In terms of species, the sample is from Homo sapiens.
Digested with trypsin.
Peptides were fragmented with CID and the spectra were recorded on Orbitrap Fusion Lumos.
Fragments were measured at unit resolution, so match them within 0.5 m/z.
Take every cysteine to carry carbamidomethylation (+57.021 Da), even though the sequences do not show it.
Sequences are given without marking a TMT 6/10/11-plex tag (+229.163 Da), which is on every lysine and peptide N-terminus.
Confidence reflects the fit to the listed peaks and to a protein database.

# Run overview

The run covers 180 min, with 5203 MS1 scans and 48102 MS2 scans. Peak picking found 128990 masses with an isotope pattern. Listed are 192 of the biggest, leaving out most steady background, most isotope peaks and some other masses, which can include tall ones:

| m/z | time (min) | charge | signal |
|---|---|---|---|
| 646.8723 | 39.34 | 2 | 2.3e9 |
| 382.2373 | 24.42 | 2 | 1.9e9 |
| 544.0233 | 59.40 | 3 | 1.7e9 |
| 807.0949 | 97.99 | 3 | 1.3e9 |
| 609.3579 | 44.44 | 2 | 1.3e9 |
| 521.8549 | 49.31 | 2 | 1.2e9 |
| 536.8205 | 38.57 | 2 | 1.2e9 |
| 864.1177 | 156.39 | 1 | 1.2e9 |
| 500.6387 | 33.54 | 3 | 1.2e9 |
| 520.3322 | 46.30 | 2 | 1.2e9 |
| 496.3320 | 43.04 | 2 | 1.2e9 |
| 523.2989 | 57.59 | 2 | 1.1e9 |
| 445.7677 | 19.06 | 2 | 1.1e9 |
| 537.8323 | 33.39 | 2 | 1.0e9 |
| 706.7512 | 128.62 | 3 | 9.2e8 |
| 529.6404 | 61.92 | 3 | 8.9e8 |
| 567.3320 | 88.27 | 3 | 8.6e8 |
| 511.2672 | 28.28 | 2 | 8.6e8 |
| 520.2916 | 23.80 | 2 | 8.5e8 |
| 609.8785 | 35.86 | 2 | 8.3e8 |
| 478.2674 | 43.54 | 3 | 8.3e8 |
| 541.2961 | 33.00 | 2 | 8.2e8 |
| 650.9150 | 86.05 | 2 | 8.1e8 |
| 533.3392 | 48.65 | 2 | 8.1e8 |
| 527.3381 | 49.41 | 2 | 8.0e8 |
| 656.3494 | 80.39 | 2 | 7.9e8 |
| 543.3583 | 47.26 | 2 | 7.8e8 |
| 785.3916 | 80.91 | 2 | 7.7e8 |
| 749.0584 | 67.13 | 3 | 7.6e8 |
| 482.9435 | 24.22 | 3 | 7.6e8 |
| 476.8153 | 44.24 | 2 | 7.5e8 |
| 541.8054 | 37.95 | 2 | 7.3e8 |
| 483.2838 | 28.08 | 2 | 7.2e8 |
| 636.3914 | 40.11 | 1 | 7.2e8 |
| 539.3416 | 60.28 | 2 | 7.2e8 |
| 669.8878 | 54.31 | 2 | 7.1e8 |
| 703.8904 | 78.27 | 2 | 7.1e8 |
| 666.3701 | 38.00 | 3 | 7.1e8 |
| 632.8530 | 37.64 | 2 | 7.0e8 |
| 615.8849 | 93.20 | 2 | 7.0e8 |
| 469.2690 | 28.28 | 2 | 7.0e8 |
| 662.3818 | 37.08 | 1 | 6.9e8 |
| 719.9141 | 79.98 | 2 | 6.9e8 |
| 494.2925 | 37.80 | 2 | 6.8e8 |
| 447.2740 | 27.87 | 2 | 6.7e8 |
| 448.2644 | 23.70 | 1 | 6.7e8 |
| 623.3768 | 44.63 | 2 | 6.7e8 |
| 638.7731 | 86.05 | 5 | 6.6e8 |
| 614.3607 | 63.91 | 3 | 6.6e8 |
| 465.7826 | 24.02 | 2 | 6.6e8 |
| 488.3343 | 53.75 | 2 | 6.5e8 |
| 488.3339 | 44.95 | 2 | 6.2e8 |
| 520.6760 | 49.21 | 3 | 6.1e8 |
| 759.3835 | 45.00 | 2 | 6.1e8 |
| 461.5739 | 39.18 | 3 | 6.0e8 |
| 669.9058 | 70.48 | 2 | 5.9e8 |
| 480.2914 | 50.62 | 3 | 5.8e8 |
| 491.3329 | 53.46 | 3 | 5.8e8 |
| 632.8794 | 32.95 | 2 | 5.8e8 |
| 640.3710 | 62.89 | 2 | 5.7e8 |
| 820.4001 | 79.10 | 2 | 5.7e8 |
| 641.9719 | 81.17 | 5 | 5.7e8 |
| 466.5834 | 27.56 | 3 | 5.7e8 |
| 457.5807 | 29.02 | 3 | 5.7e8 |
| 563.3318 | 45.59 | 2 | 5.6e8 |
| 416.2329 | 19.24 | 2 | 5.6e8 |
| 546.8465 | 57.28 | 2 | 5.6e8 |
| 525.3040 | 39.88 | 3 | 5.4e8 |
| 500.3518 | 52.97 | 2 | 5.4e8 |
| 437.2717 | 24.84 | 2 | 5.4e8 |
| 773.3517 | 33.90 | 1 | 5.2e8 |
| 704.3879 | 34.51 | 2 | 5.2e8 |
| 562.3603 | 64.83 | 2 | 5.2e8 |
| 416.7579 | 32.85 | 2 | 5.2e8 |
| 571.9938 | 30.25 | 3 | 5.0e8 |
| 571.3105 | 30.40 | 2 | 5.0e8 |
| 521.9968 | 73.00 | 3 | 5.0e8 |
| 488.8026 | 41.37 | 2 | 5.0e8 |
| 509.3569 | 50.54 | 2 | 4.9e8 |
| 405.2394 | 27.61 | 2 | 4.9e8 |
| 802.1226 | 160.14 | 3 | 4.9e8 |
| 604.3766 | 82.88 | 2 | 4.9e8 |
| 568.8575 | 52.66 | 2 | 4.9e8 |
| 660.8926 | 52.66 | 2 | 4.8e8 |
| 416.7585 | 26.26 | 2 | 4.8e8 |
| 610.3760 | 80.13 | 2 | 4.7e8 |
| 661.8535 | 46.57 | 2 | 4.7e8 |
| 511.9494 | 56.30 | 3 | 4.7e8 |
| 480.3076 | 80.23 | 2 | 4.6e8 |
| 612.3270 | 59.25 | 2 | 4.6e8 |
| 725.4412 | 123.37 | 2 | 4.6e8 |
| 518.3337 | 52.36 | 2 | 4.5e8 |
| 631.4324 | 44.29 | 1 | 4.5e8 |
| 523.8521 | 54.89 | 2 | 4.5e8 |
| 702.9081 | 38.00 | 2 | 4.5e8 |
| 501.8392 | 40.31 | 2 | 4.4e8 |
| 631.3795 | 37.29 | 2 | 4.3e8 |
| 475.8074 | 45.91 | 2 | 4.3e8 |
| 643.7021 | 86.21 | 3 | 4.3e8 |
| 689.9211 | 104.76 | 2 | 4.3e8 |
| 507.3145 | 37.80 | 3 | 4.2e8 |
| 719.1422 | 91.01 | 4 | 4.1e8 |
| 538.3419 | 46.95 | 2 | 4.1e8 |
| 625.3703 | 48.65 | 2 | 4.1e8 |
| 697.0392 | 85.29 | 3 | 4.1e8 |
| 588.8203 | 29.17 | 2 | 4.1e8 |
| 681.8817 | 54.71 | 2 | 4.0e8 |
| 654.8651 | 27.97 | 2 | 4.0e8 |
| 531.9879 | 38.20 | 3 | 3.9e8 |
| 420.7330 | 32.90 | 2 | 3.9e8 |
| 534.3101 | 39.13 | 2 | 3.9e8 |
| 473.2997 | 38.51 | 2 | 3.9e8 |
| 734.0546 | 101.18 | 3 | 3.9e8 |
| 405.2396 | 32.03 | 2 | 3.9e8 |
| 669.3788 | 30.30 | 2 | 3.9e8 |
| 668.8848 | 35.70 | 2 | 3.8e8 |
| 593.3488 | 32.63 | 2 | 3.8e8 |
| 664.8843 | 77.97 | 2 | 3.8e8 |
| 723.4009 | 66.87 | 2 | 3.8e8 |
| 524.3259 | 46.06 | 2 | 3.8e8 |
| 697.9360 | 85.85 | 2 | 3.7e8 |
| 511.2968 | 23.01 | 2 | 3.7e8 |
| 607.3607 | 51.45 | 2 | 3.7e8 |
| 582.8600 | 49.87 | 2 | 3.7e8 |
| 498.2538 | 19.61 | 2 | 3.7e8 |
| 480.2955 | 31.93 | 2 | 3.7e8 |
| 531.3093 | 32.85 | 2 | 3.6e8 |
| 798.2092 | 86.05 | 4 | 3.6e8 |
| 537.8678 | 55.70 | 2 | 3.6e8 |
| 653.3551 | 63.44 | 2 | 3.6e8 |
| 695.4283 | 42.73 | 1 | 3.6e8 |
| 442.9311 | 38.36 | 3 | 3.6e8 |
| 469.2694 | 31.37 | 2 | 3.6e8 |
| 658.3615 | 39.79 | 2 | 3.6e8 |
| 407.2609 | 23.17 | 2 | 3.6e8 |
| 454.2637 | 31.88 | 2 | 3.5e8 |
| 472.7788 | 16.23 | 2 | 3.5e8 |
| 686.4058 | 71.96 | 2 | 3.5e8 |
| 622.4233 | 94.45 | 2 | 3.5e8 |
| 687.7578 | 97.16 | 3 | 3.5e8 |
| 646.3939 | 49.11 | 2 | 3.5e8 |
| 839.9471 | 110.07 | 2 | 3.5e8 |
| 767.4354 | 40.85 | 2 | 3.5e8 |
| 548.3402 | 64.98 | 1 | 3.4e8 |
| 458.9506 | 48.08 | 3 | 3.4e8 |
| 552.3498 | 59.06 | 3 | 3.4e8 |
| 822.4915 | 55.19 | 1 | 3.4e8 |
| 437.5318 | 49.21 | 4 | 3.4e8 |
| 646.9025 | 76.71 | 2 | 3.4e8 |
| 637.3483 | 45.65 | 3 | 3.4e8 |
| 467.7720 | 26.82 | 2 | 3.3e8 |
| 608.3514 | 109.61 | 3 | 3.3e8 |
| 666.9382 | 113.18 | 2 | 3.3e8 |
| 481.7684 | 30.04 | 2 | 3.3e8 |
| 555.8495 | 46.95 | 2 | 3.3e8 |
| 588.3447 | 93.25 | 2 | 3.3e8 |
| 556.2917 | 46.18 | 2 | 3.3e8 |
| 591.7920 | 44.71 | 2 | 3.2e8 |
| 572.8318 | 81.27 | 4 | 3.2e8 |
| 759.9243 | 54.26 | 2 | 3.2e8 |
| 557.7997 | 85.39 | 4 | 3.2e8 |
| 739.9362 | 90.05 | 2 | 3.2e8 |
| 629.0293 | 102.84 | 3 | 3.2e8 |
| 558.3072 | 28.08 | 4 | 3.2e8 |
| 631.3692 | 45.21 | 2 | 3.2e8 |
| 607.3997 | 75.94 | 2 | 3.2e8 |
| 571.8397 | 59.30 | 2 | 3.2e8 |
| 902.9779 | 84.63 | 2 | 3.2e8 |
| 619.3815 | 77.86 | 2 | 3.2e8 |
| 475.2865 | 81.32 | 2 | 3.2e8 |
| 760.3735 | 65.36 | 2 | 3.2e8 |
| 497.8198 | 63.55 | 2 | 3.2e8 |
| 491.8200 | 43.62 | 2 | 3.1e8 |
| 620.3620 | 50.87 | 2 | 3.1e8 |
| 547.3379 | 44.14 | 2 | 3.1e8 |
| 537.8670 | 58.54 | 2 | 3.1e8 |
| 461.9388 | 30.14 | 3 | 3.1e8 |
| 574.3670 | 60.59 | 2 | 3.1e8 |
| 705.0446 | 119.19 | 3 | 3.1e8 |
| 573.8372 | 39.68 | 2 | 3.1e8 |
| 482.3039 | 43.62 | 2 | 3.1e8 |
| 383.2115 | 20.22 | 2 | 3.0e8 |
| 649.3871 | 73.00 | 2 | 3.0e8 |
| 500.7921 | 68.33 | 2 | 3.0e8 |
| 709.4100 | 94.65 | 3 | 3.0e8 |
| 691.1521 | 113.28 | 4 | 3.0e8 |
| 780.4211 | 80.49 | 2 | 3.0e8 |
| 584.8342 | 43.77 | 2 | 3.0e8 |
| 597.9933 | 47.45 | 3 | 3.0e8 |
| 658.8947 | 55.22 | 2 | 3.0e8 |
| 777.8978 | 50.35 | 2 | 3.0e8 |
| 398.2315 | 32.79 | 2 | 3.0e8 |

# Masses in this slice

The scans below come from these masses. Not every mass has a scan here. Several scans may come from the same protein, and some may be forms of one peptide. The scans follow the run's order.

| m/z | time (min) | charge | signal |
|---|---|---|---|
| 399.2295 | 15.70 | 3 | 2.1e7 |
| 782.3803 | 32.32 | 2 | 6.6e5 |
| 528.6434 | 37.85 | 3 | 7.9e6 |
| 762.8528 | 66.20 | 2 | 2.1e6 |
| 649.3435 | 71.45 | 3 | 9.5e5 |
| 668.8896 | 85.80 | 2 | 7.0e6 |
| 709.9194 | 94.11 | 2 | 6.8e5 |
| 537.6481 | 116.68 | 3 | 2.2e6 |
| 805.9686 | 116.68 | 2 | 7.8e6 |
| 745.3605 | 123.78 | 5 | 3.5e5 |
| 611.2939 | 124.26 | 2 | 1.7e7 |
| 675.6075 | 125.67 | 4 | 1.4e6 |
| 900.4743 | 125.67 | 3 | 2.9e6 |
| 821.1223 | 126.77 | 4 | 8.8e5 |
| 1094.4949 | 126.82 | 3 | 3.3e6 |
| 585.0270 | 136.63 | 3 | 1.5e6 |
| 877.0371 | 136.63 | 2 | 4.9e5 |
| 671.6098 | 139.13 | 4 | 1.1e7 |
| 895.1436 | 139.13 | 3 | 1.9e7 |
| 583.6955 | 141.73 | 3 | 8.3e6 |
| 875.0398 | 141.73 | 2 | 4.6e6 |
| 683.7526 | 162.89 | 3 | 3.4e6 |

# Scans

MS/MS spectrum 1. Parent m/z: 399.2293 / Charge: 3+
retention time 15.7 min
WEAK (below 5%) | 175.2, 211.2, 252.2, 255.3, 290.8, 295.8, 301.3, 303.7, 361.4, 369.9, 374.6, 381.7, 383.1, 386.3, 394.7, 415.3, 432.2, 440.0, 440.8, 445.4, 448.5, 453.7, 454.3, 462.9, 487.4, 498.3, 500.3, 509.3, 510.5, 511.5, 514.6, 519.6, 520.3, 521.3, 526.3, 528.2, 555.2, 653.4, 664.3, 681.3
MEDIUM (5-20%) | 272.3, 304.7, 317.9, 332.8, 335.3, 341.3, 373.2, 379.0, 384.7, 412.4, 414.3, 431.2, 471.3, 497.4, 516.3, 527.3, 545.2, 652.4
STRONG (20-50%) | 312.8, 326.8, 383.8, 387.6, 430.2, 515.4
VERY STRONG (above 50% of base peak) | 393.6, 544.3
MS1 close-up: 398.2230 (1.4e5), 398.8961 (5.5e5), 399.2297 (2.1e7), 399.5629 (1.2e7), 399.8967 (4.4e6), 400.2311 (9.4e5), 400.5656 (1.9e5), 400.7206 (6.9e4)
Best hit: ALTHNGTPR (99%)
Source protein: Ras-related GTP-binding protein C (RRAGC, Q9HB90)
Explained peaks: prec-H2O^3 = 393.6; y5 = 544.3; b3 = 515.4; b4^2 = 326.8; b5^2 = 383.8; y4 = 430.2; b4-H2O^2 = 317.9; y6^2 = 341.3; b6^2 = 412.4; b3-H2O = 497.4; y5-NH3 = 527.3; y5 iso1 = 545.2; b2 = 414.3; b3 iso1 = 516.3; y4 iso1 = 431.2; y3 = 373.2; y2 = 272.3; b4 = 652.4; b7^2 = 462.9; y5-H2O = 526.3; b3-H2O iso1 = 498.3; a2 = 386.3; b1 = 301.3; y5-NH3 iso1 = 528.2; b4 iso1 = 653.4; b2 iso1 = 415.3

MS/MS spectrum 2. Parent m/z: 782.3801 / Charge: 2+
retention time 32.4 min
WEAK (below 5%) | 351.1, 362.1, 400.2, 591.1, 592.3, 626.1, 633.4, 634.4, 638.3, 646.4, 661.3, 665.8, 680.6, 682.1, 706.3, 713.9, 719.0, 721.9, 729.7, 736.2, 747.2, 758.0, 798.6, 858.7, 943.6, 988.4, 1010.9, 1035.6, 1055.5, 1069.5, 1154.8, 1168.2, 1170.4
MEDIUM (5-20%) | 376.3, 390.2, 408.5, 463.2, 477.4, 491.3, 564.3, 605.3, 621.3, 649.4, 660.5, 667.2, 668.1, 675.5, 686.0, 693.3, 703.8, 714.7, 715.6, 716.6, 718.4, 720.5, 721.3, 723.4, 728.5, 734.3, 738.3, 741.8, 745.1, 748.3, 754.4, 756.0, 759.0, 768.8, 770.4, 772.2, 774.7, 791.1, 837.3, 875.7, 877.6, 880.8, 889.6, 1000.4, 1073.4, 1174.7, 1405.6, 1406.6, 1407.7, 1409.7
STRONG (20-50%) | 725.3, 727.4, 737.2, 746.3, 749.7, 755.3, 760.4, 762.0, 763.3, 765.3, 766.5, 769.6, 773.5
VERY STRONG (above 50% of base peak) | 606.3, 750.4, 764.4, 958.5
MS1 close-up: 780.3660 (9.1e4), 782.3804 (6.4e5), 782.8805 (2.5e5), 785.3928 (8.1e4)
Best hit: CTDCAYSTK (99%)
Source protein: Zinc finger protein 142 (ZNF142, P52746)
Explained peaks: y6 = 958.5; b3 = 606.3; prec-H2O^2 = 773.5; b4 = 766.5; y4 = 727.4; y3 = 564.3; y8 = 1174.7; a2 = 463.2; b2 = 491.3; b6 = 1000.4; y2 = 477.4; b5 = 837.3; y1 = 376.3; b4-H2O = 748.3; b1 = 390.2; y7 = 1073.4; y7-H2O = 1055.5; a1 = 362.1; b7-H2O = 1069.5; y5 = 798.6

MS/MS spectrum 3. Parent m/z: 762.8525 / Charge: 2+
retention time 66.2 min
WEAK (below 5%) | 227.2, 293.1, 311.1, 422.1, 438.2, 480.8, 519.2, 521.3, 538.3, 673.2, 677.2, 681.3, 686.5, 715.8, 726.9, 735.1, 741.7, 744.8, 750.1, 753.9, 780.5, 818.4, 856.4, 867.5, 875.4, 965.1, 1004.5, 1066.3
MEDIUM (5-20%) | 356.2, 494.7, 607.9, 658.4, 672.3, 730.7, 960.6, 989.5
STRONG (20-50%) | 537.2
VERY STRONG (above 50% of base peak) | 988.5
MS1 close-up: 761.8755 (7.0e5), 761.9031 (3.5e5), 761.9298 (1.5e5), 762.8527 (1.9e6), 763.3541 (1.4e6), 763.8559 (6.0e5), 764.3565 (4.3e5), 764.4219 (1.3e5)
Best hit: FGSHCGIPEEY (99%)
Source protein: Myoferlin (MYOF, Q9NZM1)
Explained peaks: b7 = 988.5; y4 = 537.2; b10^2 = 672.3; b9^2 = 607.9; b4 = 658.4; b7^2 = 494.7; a7 = 960.6; b7 iso1 = 989.5; b5 = 818.4; prec-H2O^2 = 753.9; y4-H2O = 519.2; b6 = 875.4; y2-H2O = 293.1; y4 iso1 = 538.3; b6^2 = 438.2; y7 = 867.5; y2 = 311.1; b3 = 521.3

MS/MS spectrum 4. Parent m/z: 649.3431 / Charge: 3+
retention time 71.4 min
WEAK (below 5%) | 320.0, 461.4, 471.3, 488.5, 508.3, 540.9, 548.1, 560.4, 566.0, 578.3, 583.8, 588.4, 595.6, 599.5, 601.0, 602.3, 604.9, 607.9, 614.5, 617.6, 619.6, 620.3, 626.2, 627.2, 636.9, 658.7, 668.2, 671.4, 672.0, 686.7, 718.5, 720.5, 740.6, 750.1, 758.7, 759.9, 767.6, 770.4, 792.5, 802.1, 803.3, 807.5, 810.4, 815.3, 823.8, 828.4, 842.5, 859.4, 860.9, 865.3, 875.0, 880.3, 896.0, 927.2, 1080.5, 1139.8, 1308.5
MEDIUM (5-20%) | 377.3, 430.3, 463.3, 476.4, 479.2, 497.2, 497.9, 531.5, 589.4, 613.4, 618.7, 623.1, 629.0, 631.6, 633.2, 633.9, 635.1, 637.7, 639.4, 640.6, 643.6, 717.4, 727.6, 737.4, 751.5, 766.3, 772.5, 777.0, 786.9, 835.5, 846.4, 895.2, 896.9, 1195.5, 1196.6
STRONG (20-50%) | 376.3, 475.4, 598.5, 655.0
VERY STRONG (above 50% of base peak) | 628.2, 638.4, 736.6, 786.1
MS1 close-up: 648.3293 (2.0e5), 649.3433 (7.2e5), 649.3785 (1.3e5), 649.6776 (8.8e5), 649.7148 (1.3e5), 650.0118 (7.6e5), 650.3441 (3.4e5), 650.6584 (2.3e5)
Best hit: SITGEEM(ox)SDIYVK (99%)
Source protein: Myoferlin (MYOF, Q9NZM1)
Explained peaks: b11^2 = 736.6; b12^2 = 786.1; y3 = 638.4; y2 = 475.4; y1 = 376.3; b9^2 = 598.5; b10^2 = 655.0; y3 iso1 = 639.4; b9-H2O^2 = 589.4; b9 = 1195.5; y2 iso1 = 476.4; b2 = 430.3; b5 = 717.4; y1 iso1 = 377.3; b9 iso1 = 1196.6; y4 = 751.5; b6 = 846.4; b5 iso1 = 718.5; b8 = 1080.5; b4 = 588.4

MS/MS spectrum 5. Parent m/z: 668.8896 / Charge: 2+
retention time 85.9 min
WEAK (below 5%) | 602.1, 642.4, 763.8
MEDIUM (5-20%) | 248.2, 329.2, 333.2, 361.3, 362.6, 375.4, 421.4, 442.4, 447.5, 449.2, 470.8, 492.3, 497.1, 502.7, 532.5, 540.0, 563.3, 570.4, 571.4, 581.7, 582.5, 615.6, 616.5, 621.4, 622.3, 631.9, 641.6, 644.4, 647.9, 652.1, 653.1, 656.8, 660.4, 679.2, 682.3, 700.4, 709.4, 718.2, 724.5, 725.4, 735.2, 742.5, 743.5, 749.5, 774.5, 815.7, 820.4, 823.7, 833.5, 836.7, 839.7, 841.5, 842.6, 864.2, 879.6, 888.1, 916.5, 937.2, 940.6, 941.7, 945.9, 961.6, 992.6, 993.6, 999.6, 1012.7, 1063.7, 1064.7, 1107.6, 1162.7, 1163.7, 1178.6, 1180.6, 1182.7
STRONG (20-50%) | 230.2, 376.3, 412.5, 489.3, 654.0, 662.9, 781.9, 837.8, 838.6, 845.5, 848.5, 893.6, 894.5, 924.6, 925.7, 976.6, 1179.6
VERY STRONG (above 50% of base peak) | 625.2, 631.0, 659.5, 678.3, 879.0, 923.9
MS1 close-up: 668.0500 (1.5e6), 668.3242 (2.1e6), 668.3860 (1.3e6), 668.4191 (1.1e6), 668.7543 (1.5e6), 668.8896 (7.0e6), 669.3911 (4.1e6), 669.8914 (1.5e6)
Best hit: VAVCTRFVR (70%)
Source protein: Zinc finger CCCH domain-containing protein 3 (ZC3H3, Q8IXZ2), if the peptide is right
Explained peaks: b4 = 659.5; y5 = 678.3; y6 = 838.6; b1 = 329.2; b4 iso1 = 660.4; b4-H2O = 641.6; b5-H2O = 742.5; y6 iso1 = 839.7; b7 = 1063.7; b6 = 916.5; y3 = 421.4; b8 = 1162.7; y5 iso1 = 679.2; b4-H2O iso1 = 642.4

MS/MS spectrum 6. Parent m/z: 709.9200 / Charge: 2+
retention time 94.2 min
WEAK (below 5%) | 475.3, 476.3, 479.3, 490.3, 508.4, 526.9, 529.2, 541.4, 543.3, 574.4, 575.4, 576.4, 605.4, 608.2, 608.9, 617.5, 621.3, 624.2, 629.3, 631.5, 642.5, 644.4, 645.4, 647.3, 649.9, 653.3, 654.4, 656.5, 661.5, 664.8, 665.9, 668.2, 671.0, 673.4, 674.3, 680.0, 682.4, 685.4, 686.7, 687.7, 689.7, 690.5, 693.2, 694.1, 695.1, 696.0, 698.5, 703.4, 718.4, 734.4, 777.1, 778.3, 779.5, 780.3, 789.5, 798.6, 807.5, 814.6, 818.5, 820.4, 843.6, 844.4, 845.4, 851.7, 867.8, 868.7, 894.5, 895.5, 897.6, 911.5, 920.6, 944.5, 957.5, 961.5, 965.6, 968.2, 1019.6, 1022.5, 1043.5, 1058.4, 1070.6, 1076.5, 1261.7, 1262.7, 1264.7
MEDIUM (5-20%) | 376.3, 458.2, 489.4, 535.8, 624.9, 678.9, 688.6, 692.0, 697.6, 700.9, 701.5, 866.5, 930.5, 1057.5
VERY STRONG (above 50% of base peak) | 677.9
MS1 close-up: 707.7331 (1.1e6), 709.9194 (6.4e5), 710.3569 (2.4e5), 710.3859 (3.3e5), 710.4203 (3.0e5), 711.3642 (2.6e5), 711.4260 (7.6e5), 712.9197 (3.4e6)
Best hit: LDM(ox)IPDLK (99%)
Source protein: Myoferlin (MYOF, Q9NZM1)
Explained peaks: y2 = 489.4; prec-H2O^2 = 700.9; b6 = 930.5; y4 = 701.5; y1 = 376.3; b2 = 458.2; y6 = 961.5; b7 = 1043.5; b3 = 605.4; b4 = 718.4; y5 = 814.6; y2 iso1 = 490.3

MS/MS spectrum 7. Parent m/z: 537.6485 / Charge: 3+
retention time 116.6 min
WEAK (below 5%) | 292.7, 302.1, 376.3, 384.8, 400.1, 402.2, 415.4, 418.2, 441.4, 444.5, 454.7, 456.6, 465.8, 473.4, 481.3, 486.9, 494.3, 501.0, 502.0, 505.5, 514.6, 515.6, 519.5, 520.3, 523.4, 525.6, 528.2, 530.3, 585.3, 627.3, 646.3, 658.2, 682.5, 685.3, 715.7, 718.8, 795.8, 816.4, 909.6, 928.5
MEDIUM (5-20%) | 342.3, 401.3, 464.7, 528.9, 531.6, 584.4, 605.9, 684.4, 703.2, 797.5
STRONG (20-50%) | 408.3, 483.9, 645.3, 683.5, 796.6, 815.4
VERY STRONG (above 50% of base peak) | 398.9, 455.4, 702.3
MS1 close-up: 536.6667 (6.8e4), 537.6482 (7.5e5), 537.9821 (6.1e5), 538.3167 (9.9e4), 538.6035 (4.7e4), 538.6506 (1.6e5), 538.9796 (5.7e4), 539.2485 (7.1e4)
Best hit: LIQVLIGDEPER (99%)
Source protein: Protein HGH1 homolog (HGH1, Q9BTY7)
Explained peaks: b6^2 = 455.4; y6 = 702.3; b5^2 = 398.9; b5 = 796.6; b7^2 = 483.9; y7 = 815.4; b4 = 683.5; y7^2 = 408.3; y5 = 645.3; b4^2 = 342.3; y3 = 401.3; y6 iso1 = 703.2; y8^2 = 464.7; b9^2 = 605.9; b4 iso1 = 684.4; b5 iso1 = 797.5; b3 = 584.4; y4 = 530.3; y7 iso1 = 816.4; b6 = 909.6; y8 = 928.5; y5 iso1 = 646.3; y3 iso1 = 402.2; b3 iso1 = 585.3

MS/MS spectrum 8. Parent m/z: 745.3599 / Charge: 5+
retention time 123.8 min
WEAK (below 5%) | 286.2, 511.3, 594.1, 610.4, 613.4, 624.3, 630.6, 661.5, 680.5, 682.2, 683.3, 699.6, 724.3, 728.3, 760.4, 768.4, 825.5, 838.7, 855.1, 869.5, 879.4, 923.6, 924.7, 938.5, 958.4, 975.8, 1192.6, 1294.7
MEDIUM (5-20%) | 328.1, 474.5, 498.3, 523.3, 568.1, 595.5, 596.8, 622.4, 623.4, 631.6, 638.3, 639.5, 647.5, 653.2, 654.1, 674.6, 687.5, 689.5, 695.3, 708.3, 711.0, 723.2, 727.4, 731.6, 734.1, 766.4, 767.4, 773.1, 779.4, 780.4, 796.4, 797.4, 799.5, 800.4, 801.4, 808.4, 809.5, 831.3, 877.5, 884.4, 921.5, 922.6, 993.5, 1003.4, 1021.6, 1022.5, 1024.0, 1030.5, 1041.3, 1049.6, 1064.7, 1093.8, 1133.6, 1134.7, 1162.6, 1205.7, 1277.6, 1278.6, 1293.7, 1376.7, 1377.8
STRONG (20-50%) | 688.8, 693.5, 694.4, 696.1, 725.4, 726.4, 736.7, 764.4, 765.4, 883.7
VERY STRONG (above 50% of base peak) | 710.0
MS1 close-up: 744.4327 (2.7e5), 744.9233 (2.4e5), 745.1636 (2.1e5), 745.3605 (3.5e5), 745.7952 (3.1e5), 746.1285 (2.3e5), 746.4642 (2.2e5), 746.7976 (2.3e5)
Best hit: unknown

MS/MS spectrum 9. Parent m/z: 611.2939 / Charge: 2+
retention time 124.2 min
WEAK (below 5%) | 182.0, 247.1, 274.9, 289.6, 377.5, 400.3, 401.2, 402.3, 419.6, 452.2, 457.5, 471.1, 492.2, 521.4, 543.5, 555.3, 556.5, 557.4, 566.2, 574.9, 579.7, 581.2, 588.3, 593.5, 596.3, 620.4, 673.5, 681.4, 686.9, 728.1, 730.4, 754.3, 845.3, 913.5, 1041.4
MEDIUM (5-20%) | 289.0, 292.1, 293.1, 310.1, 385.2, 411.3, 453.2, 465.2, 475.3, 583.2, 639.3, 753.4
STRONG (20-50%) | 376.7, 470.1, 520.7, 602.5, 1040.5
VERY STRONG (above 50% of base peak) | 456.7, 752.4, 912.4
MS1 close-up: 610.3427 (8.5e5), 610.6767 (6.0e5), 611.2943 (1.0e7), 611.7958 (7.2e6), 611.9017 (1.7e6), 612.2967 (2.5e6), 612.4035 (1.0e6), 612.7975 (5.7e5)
Best hit: FDFLCQY (99%)
Source protein: Obg-like ATPase 1 (OLA1, Q9NTK5)
Explained peaks: b4 = 752.4; b5 = 912.4; prec-H2O^2 = 602.5; y3 = 470.1; b6 = 1040.5; y2-H2O = 292.1; y2 = 310.1; b3 = 639.3; y3-NH3 = 453.2; b4 iso1 = 753.4; y4 = 583.2; b2-NH3 = 475.3; b2 = 492.2; y1 = 182.0; b5 iso1 = 913.5; y5 = 730.4; y3 iso1 = 471.1; b6 iso1 = 1041.4

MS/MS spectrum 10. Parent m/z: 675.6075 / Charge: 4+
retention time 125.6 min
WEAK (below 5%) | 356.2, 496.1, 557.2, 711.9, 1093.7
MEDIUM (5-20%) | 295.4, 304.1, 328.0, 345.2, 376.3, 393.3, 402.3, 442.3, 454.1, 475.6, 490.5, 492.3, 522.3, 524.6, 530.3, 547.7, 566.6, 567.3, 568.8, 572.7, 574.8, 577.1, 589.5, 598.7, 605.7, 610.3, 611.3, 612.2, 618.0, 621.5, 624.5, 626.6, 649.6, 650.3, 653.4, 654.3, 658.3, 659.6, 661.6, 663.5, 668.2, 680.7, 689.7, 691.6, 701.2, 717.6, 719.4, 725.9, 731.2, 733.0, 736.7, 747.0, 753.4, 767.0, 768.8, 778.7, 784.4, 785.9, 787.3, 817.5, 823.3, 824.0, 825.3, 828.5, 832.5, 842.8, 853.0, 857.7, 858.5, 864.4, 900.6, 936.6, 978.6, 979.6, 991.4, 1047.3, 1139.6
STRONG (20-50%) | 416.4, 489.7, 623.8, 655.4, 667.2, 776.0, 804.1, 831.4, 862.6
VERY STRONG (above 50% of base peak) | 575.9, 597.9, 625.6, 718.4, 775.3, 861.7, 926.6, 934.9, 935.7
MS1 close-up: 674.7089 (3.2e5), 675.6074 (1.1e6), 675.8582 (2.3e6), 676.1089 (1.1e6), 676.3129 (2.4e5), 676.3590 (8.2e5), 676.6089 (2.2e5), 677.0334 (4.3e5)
Best hit: VIM(ox)ELFDNDQVGKDEFLGR (99%)
Source protein: Myoferlin (MYOF, Q9NZM1)
Explained peaks: y8^2 = 575.9; y13^2 = 861.7; b4 = 718.4; y14^2 = 934.9; b11^2 = 775.3; y9^2 = 625.6; b5^2 = 416.4; y12^2 or b12^2 = 804.1; b5 = 831.4; b4 iso1 = 719.4; b10^2 = 725.9; y10^2 = 689.7; y4 = 492.3; y15^3 or b9^2 = 661.6; y11^2 = 747.0; b6 = 978.6; y5 = 621.5; b2 = 442.3; b6 iso1 = 979.6; y3 = 345.2; b3 = 589.5

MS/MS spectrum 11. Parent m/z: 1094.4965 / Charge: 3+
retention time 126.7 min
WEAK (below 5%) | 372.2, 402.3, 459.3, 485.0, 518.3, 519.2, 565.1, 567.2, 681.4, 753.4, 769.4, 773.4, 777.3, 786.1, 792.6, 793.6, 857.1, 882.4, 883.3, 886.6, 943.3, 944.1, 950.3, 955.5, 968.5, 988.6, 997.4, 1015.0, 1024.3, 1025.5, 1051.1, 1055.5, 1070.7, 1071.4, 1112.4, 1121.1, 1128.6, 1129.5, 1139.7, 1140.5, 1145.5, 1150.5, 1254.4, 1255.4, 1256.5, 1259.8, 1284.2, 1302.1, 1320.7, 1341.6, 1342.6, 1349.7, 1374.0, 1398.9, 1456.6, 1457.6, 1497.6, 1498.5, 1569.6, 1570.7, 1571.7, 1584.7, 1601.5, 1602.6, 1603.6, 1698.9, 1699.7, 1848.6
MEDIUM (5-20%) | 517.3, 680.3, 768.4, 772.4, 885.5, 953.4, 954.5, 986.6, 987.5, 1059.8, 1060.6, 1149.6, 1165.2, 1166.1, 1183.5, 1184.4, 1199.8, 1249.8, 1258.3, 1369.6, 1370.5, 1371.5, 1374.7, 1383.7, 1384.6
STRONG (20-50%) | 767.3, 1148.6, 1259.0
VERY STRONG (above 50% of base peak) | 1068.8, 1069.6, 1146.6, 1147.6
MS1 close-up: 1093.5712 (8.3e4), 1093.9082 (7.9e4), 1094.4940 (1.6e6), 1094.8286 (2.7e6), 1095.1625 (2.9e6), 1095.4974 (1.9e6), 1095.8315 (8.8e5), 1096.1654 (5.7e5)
Best hit: AASPSELTCPPGWEWEDDAWSYDINR (99%)
Source protein: Myoferlin (MYOF, Q9NZM1)
Explained peaks: y17^2 = 1068.8; b9 = 1146.6; y6 = 767.3; y6 iso1 = 768.4; b20^2 = 1258.3; y4 = 517.3; b8 = 986.6; y7 = 953.4; b19^2 = 1165.2; y5 = 680.3; b7 = 885.5; b8 iso1 = 987.5; b6 = 772.4; b13^2 = 792.6; y4 iso1 = 518.3; b9-H2O = 1128.6; b7 iso1 = 886.6; b8-H2O = 968.5; b6 iso1 = 773.4; y12 = 1569.6; y5 iso1 = 681.4; b3 = 459.3; y3 = 402.3

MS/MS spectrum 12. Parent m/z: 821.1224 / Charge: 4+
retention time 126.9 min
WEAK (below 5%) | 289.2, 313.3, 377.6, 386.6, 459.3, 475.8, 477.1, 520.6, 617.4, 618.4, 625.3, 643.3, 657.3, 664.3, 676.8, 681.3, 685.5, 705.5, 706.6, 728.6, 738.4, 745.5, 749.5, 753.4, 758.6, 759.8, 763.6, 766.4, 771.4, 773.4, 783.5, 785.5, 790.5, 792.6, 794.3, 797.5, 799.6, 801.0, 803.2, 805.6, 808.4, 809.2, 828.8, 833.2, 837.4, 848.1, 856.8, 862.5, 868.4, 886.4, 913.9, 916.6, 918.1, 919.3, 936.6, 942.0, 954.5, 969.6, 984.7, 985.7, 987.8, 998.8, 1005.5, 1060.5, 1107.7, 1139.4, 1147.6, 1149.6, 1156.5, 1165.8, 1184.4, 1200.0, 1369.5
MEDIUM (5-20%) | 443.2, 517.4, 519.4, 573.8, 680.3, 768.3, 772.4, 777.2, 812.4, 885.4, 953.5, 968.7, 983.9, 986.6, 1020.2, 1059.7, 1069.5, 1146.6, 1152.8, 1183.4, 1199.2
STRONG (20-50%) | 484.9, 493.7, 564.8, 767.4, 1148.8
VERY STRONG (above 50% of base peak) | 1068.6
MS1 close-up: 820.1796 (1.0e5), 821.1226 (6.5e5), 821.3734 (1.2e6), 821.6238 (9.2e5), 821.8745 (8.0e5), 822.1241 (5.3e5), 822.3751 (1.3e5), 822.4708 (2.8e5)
Same neutral mass as scan 11, in a different charge state and at about the same time. Recurring here: scan 11's b6, b7, b8, b9, y5, y6, y7 and y17^2.
Best hit: AASPSELTCPPGWEWEDDAWSYDINR (99%)
Source protein: Myoferlin (MYOF, Q9NZM1)
Explained peaks: y17^2 = 1068.6; y18^2 = 1148.8; y6 = 767.4; b8^2 = 493.7; b6 = 772.4; b9 = 1146.6; y7 = 953.5; b9^2 = 573.8; y5 = 680.3; b7 = 885.4; b8 = 986.6; y6 iso1 = 768.3; b9 iso1 = 1147.6; b7 iso1 = 886.4; y7 iso1 = 954.5; b6 iso1 = 773.4; b5 = 643.3; y5 iso1 = 681.3; b3 = 459.3; b5-H2O = 625.3; b8 iso1 = 987.8; y2 = 289.2

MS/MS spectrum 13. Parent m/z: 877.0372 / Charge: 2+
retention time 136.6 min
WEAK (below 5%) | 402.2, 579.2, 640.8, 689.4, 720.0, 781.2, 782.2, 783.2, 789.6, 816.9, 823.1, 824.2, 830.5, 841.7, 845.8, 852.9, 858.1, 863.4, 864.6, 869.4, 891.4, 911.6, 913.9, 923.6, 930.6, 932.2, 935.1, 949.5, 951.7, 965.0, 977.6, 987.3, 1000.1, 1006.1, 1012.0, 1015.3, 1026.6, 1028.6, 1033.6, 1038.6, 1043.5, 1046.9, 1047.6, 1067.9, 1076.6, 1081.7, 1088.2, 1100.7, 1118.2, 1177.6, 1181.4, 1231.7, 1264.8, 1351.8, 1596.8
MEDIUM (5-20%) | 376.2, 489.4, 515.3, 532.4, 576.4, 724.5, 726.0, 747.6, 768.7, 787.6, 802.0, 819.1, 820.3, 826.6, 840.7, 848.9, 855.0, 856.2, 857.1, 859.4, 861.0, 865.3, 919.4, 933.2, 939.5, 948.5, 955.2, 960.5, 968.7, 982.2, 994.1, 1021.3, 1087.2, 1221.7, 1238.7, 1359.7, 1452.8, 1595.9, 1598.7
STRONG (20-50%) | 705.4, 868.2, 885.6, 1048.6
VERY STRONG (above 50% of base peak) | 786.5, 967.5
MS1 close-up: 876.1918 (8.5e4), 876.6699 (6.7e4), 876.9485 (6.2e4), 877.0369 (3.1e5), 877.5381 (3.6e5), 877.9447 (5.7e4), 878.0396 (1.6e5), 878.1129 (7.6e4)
Best hit: ATLW(kyn)YVPLSLK (90%)
Source protein: Cytosolic acyl coenzyme A thioester hydrolase (ACOT7, O00154)
Explained peaks: y5 = 786.5; b6 = 967.5; prec-H2O^2 = 868.2; b4 = 705.4; y6 = 885.6; y7 = 1048.6; y3 = 576.4; y5 iso1 = 787.6; y1 = 376.2; y8 = 1238.7; y8-NH3 = 1221.7; b6 iso1 = 968.7; y2 = 489.4; a6 = 939.5; b10-H2O = 1359.7; b3 = 515.3; y10 = 1452.8; b2 = 402.2; b9 = 1264.8; y9 = 1351.8; b8 = 1177.6; y4 = 689.4

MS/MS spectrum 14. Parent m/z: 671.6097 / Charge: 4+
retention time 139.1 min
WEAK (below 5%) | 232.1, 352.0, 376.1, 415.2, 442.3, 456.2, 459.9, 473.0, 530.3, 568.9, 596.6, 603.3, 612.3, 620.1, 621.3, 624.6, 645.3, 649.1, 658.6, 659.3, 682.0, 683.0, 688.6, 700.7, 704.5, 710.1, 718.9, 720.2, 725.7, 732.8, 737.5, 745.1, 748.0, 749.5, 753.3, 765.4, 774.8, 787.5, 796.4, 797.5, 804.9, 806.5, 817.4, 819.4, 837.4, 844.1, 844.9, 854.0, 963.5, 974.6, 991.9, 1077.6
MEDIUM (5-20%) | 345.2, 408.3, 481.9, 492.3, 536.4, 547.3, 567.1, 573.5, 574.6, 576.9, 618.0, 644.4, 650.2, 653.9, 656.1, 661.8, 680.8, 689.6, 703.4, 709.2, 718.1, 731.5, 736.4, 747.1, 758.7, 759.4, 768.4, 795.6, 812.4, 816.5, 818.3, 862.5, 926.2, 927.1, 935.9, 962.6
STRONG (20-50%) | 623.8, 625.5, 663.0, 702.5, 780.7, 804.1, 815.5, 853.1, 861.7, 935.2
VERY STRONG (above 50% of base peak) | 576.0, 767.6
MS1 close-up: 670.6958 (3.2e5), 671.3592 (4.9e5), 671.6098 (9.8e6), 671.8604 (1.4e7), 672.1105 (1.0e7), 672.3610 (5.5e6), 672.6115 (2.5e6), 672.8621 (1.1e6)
Against scan 10, this peptide measures about 15.99 Da lighter. Shared peaks include that scan's y4, y5, y8^2, y9^2, y10^2, y11^2, y13^2 and y14^2. Shifted by that mass, divided by the ion's charge: that scan's b3 to 573.5, b4 to 702.5, b5 to 815.5, b6 to 962.6, b10^2 to 718.1.
Best hit: VIMELFDNDQVGKDEFLGR (99%)
Source protein: Myoferlin (MYOF, Q9NZM1)
Explained peaks: y8^2 = 576.0; b11^2 = 767.6; y13^2 = 861.7; b5 = 815.5; y9^2 = 625.5; y14^2 = 935.2; b4 = 702.5; y14^3 = 623.8; y12^2 = 804.1; y11^2 = 747.1; y10^2 = 689.6; b10^2 = 718.1; b5 iso1 = 816.5; b6 = 962.6; b6^2 = 481.9; y4 = 492.3; y14-H2O^2 = 926.2; b9^2 = 653.9; y6 = 736.4; y3 = 345.2; b3 = 573.5; b4 iso1 = 703.4; y6 iso1 = 737.5; b2 = 442.3; b6 iso1 = 963.5; y2 = 232.1; y5 = 621.3; b7 = 1077.6; b5-H2O = 797.5

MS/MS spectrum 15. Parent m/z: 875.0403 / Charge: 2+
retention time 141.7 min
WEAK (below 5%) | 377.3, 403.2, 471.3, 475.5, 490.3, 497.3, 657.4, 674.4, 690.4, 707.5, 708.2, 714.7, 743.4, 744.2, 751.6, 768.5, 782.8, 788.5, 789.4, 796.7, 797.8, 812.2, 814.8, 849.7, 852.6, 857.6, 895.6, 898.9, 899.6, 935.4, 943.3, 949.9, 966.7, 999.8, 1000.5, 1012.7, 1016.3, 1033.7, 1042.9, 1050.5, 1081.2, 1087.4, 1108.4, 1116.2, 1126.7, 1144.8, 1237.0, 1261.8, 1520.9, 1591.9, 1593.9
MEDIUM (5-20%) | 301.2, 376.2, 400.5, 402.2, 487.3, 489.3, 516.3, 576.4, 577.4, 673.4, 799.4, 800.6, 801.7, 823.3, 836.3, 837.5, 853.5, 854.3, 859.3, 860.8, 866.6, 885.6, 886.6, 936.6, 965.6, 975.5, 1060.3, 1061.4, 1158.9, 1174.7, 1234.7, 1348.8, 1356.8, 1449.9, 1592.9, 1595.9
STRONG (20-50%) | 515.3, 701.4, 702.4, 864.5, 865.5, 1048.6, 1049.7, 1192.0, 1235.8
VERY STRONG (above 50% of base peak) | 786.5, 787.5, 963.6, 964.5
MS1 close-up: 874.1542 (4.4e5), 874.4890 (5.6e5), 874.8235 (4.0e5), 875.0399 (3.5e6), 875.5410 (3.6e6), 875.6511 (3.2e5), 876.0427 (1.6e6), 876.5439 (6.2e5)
Relative to scan 13, the neutral mass is about 3.99 Da lighter. Recurring here: that scan's b2, b3, y1, y2, y3, y5, y6 and y7. Moved by the same mass: scan 13's b4 to 701.4, b6 to 963.6, y8 to 1234.7.
Best hit: ATLWYVPLSLK (99%)
Source protein: Cytosolic acyl coenzyme A thioester hydrolase (ACOT7, O00154)
Explained peaks: y5 = 786.5; b6 = 963.6; b5 = 864.5; b4 = 701.4; y7 = 1048.6; b3 = 515.3; y6 = 885.6; y8 = 1234.7; y1 = 376.2; y3 = 576.4; b2 = 402.2; b3 iso1 = 516.3; y2 = 489.3; a4 = 673.4; b1 = 301.2; a3 = 487.3; b3-H2O = 497.3; y5-H2O = 768.5; y2-H2O = 471.3; y1 iso1 = 377.3

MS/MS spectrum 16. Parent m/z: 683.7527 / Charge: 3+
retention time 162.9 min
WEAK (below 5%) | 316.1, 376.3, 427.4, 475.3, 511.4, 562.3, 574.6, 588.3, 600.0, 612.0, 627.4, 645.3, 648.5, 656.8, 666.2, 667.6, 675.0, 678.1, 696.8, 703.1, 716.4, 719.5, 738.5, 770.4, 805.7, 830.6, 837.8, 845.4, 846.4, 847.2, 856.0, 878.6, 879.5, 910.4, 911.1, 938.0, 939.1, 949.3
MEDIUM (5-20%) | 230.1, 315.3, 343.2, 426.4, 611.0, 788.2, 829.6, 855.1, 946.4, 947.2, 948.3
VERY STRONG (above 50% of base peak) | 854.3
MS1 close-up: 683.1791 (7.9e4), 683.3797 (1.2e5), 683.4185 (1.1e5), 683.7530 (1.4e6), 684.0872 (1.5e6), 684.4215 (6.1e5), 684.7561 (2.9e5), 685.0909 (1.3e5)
Best hit: IPAFLNVVDIAGLVK and a sodium ion in place of a proton (+21.982 Da), position not fixed by the fragments (90%)
Source protein: Obg-like ATPase 1 (OLA1, Q9NTK5)
Explained peaks: y14^2 = 854.3; b9^2 = 611.0; y6 = 829.6; b1 = 343.2; b13^2 = 788.2; a1 = 315.3; b14^2 = 837.8; y1 = 376.3; y6 iso1 = 830.6; b10^2 = 667.6; b11^2 = 703.1; y4 = 645.3

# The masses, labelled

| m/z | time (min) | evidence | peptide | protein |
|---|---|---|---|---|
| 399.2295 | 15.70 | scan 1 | ALTHNGTPR | RRAGC |
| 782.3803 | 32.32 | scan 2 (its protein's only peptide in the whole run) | CTDCAYSTK | ZNF142 (rests on one peptide) |
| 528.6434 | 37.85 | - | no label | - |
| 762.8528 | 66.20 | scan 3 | FGSHCGIPEEY | MYOF |
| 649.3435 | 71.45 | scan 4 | SITGEEM(ox)SDIYVK | MYOF |
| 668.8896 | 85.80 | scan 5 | VAVCTRFVR (uncertain) | ZC3H3, if the peptide is right |
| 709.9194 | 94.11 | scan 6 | LDM(ox)IPDLK | MYOF |
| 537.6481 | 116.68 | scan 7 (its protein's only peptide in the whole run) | LIQVLIGDEPER | HGH1 (rests on one peptide) |
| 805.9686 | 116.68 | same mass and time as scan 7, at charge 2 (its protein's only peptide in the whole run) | LIQVLIGDEPER | HGH1 (rests on one peptide) |
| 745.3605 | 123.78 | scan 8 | no label | - |
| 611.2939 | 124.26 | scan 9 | FDFLCQY | OLA1 |
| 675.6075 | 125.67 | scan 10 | VIM(ox)ELFDNDQVGKDEFLGR | MYOF |
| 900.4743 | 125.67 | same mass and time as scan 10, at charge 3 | VIM(ox)ELFDNDQVGKDEFLGR | MYOF |
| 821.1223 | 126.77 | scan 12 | AASPSELTCPPGWEWEDDAWSYDINR | MYOF |
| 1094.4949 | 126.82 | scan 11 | AASPSELTCPPGWEWEDDAWSYDINR | MYOF |
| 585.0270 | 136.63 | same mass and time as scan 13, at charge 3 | ATLW(kyn)YVPLSLK | ACOT7 |
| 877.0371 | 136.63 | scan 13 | ATLW(kyn)YVPLSLK | ACOT7 |
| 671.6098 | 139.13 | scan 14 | VIMELFDNDQVGKDEFLGR | MYOF |
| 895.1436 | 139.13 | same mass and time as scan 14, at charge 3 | VIMELFDNDQVGKDEFLGR | MYOF |
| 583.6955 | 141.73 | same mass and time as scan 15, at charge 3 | ATLWYVPLSLK | ACOT7 |
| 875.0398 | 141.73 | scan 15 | ATLWYVPLSLK | ACOT7 |
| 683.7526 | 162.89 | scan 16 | IPAFLNVVDIAGLVK + a sodium ion in place of a proton (+21.982 Da) (site open) | OLA1 |

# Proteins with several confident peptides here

- Scans 3, 4, 6, 10, 11, 12 and 14: 5 peptides of Myoferlin (MYOF, Q9NZM1). These scans cover residues 961-986, 1211-1229, 1649-1659, 1806-1818 and 1921-1928 of its 2061 residues.
- Scans 9 and 16: 2 peptides of Obg-like ATPase 1 (OLA1, Q9NTK5). These scans cover residues 71-77 and 84-98 of its 396 residues.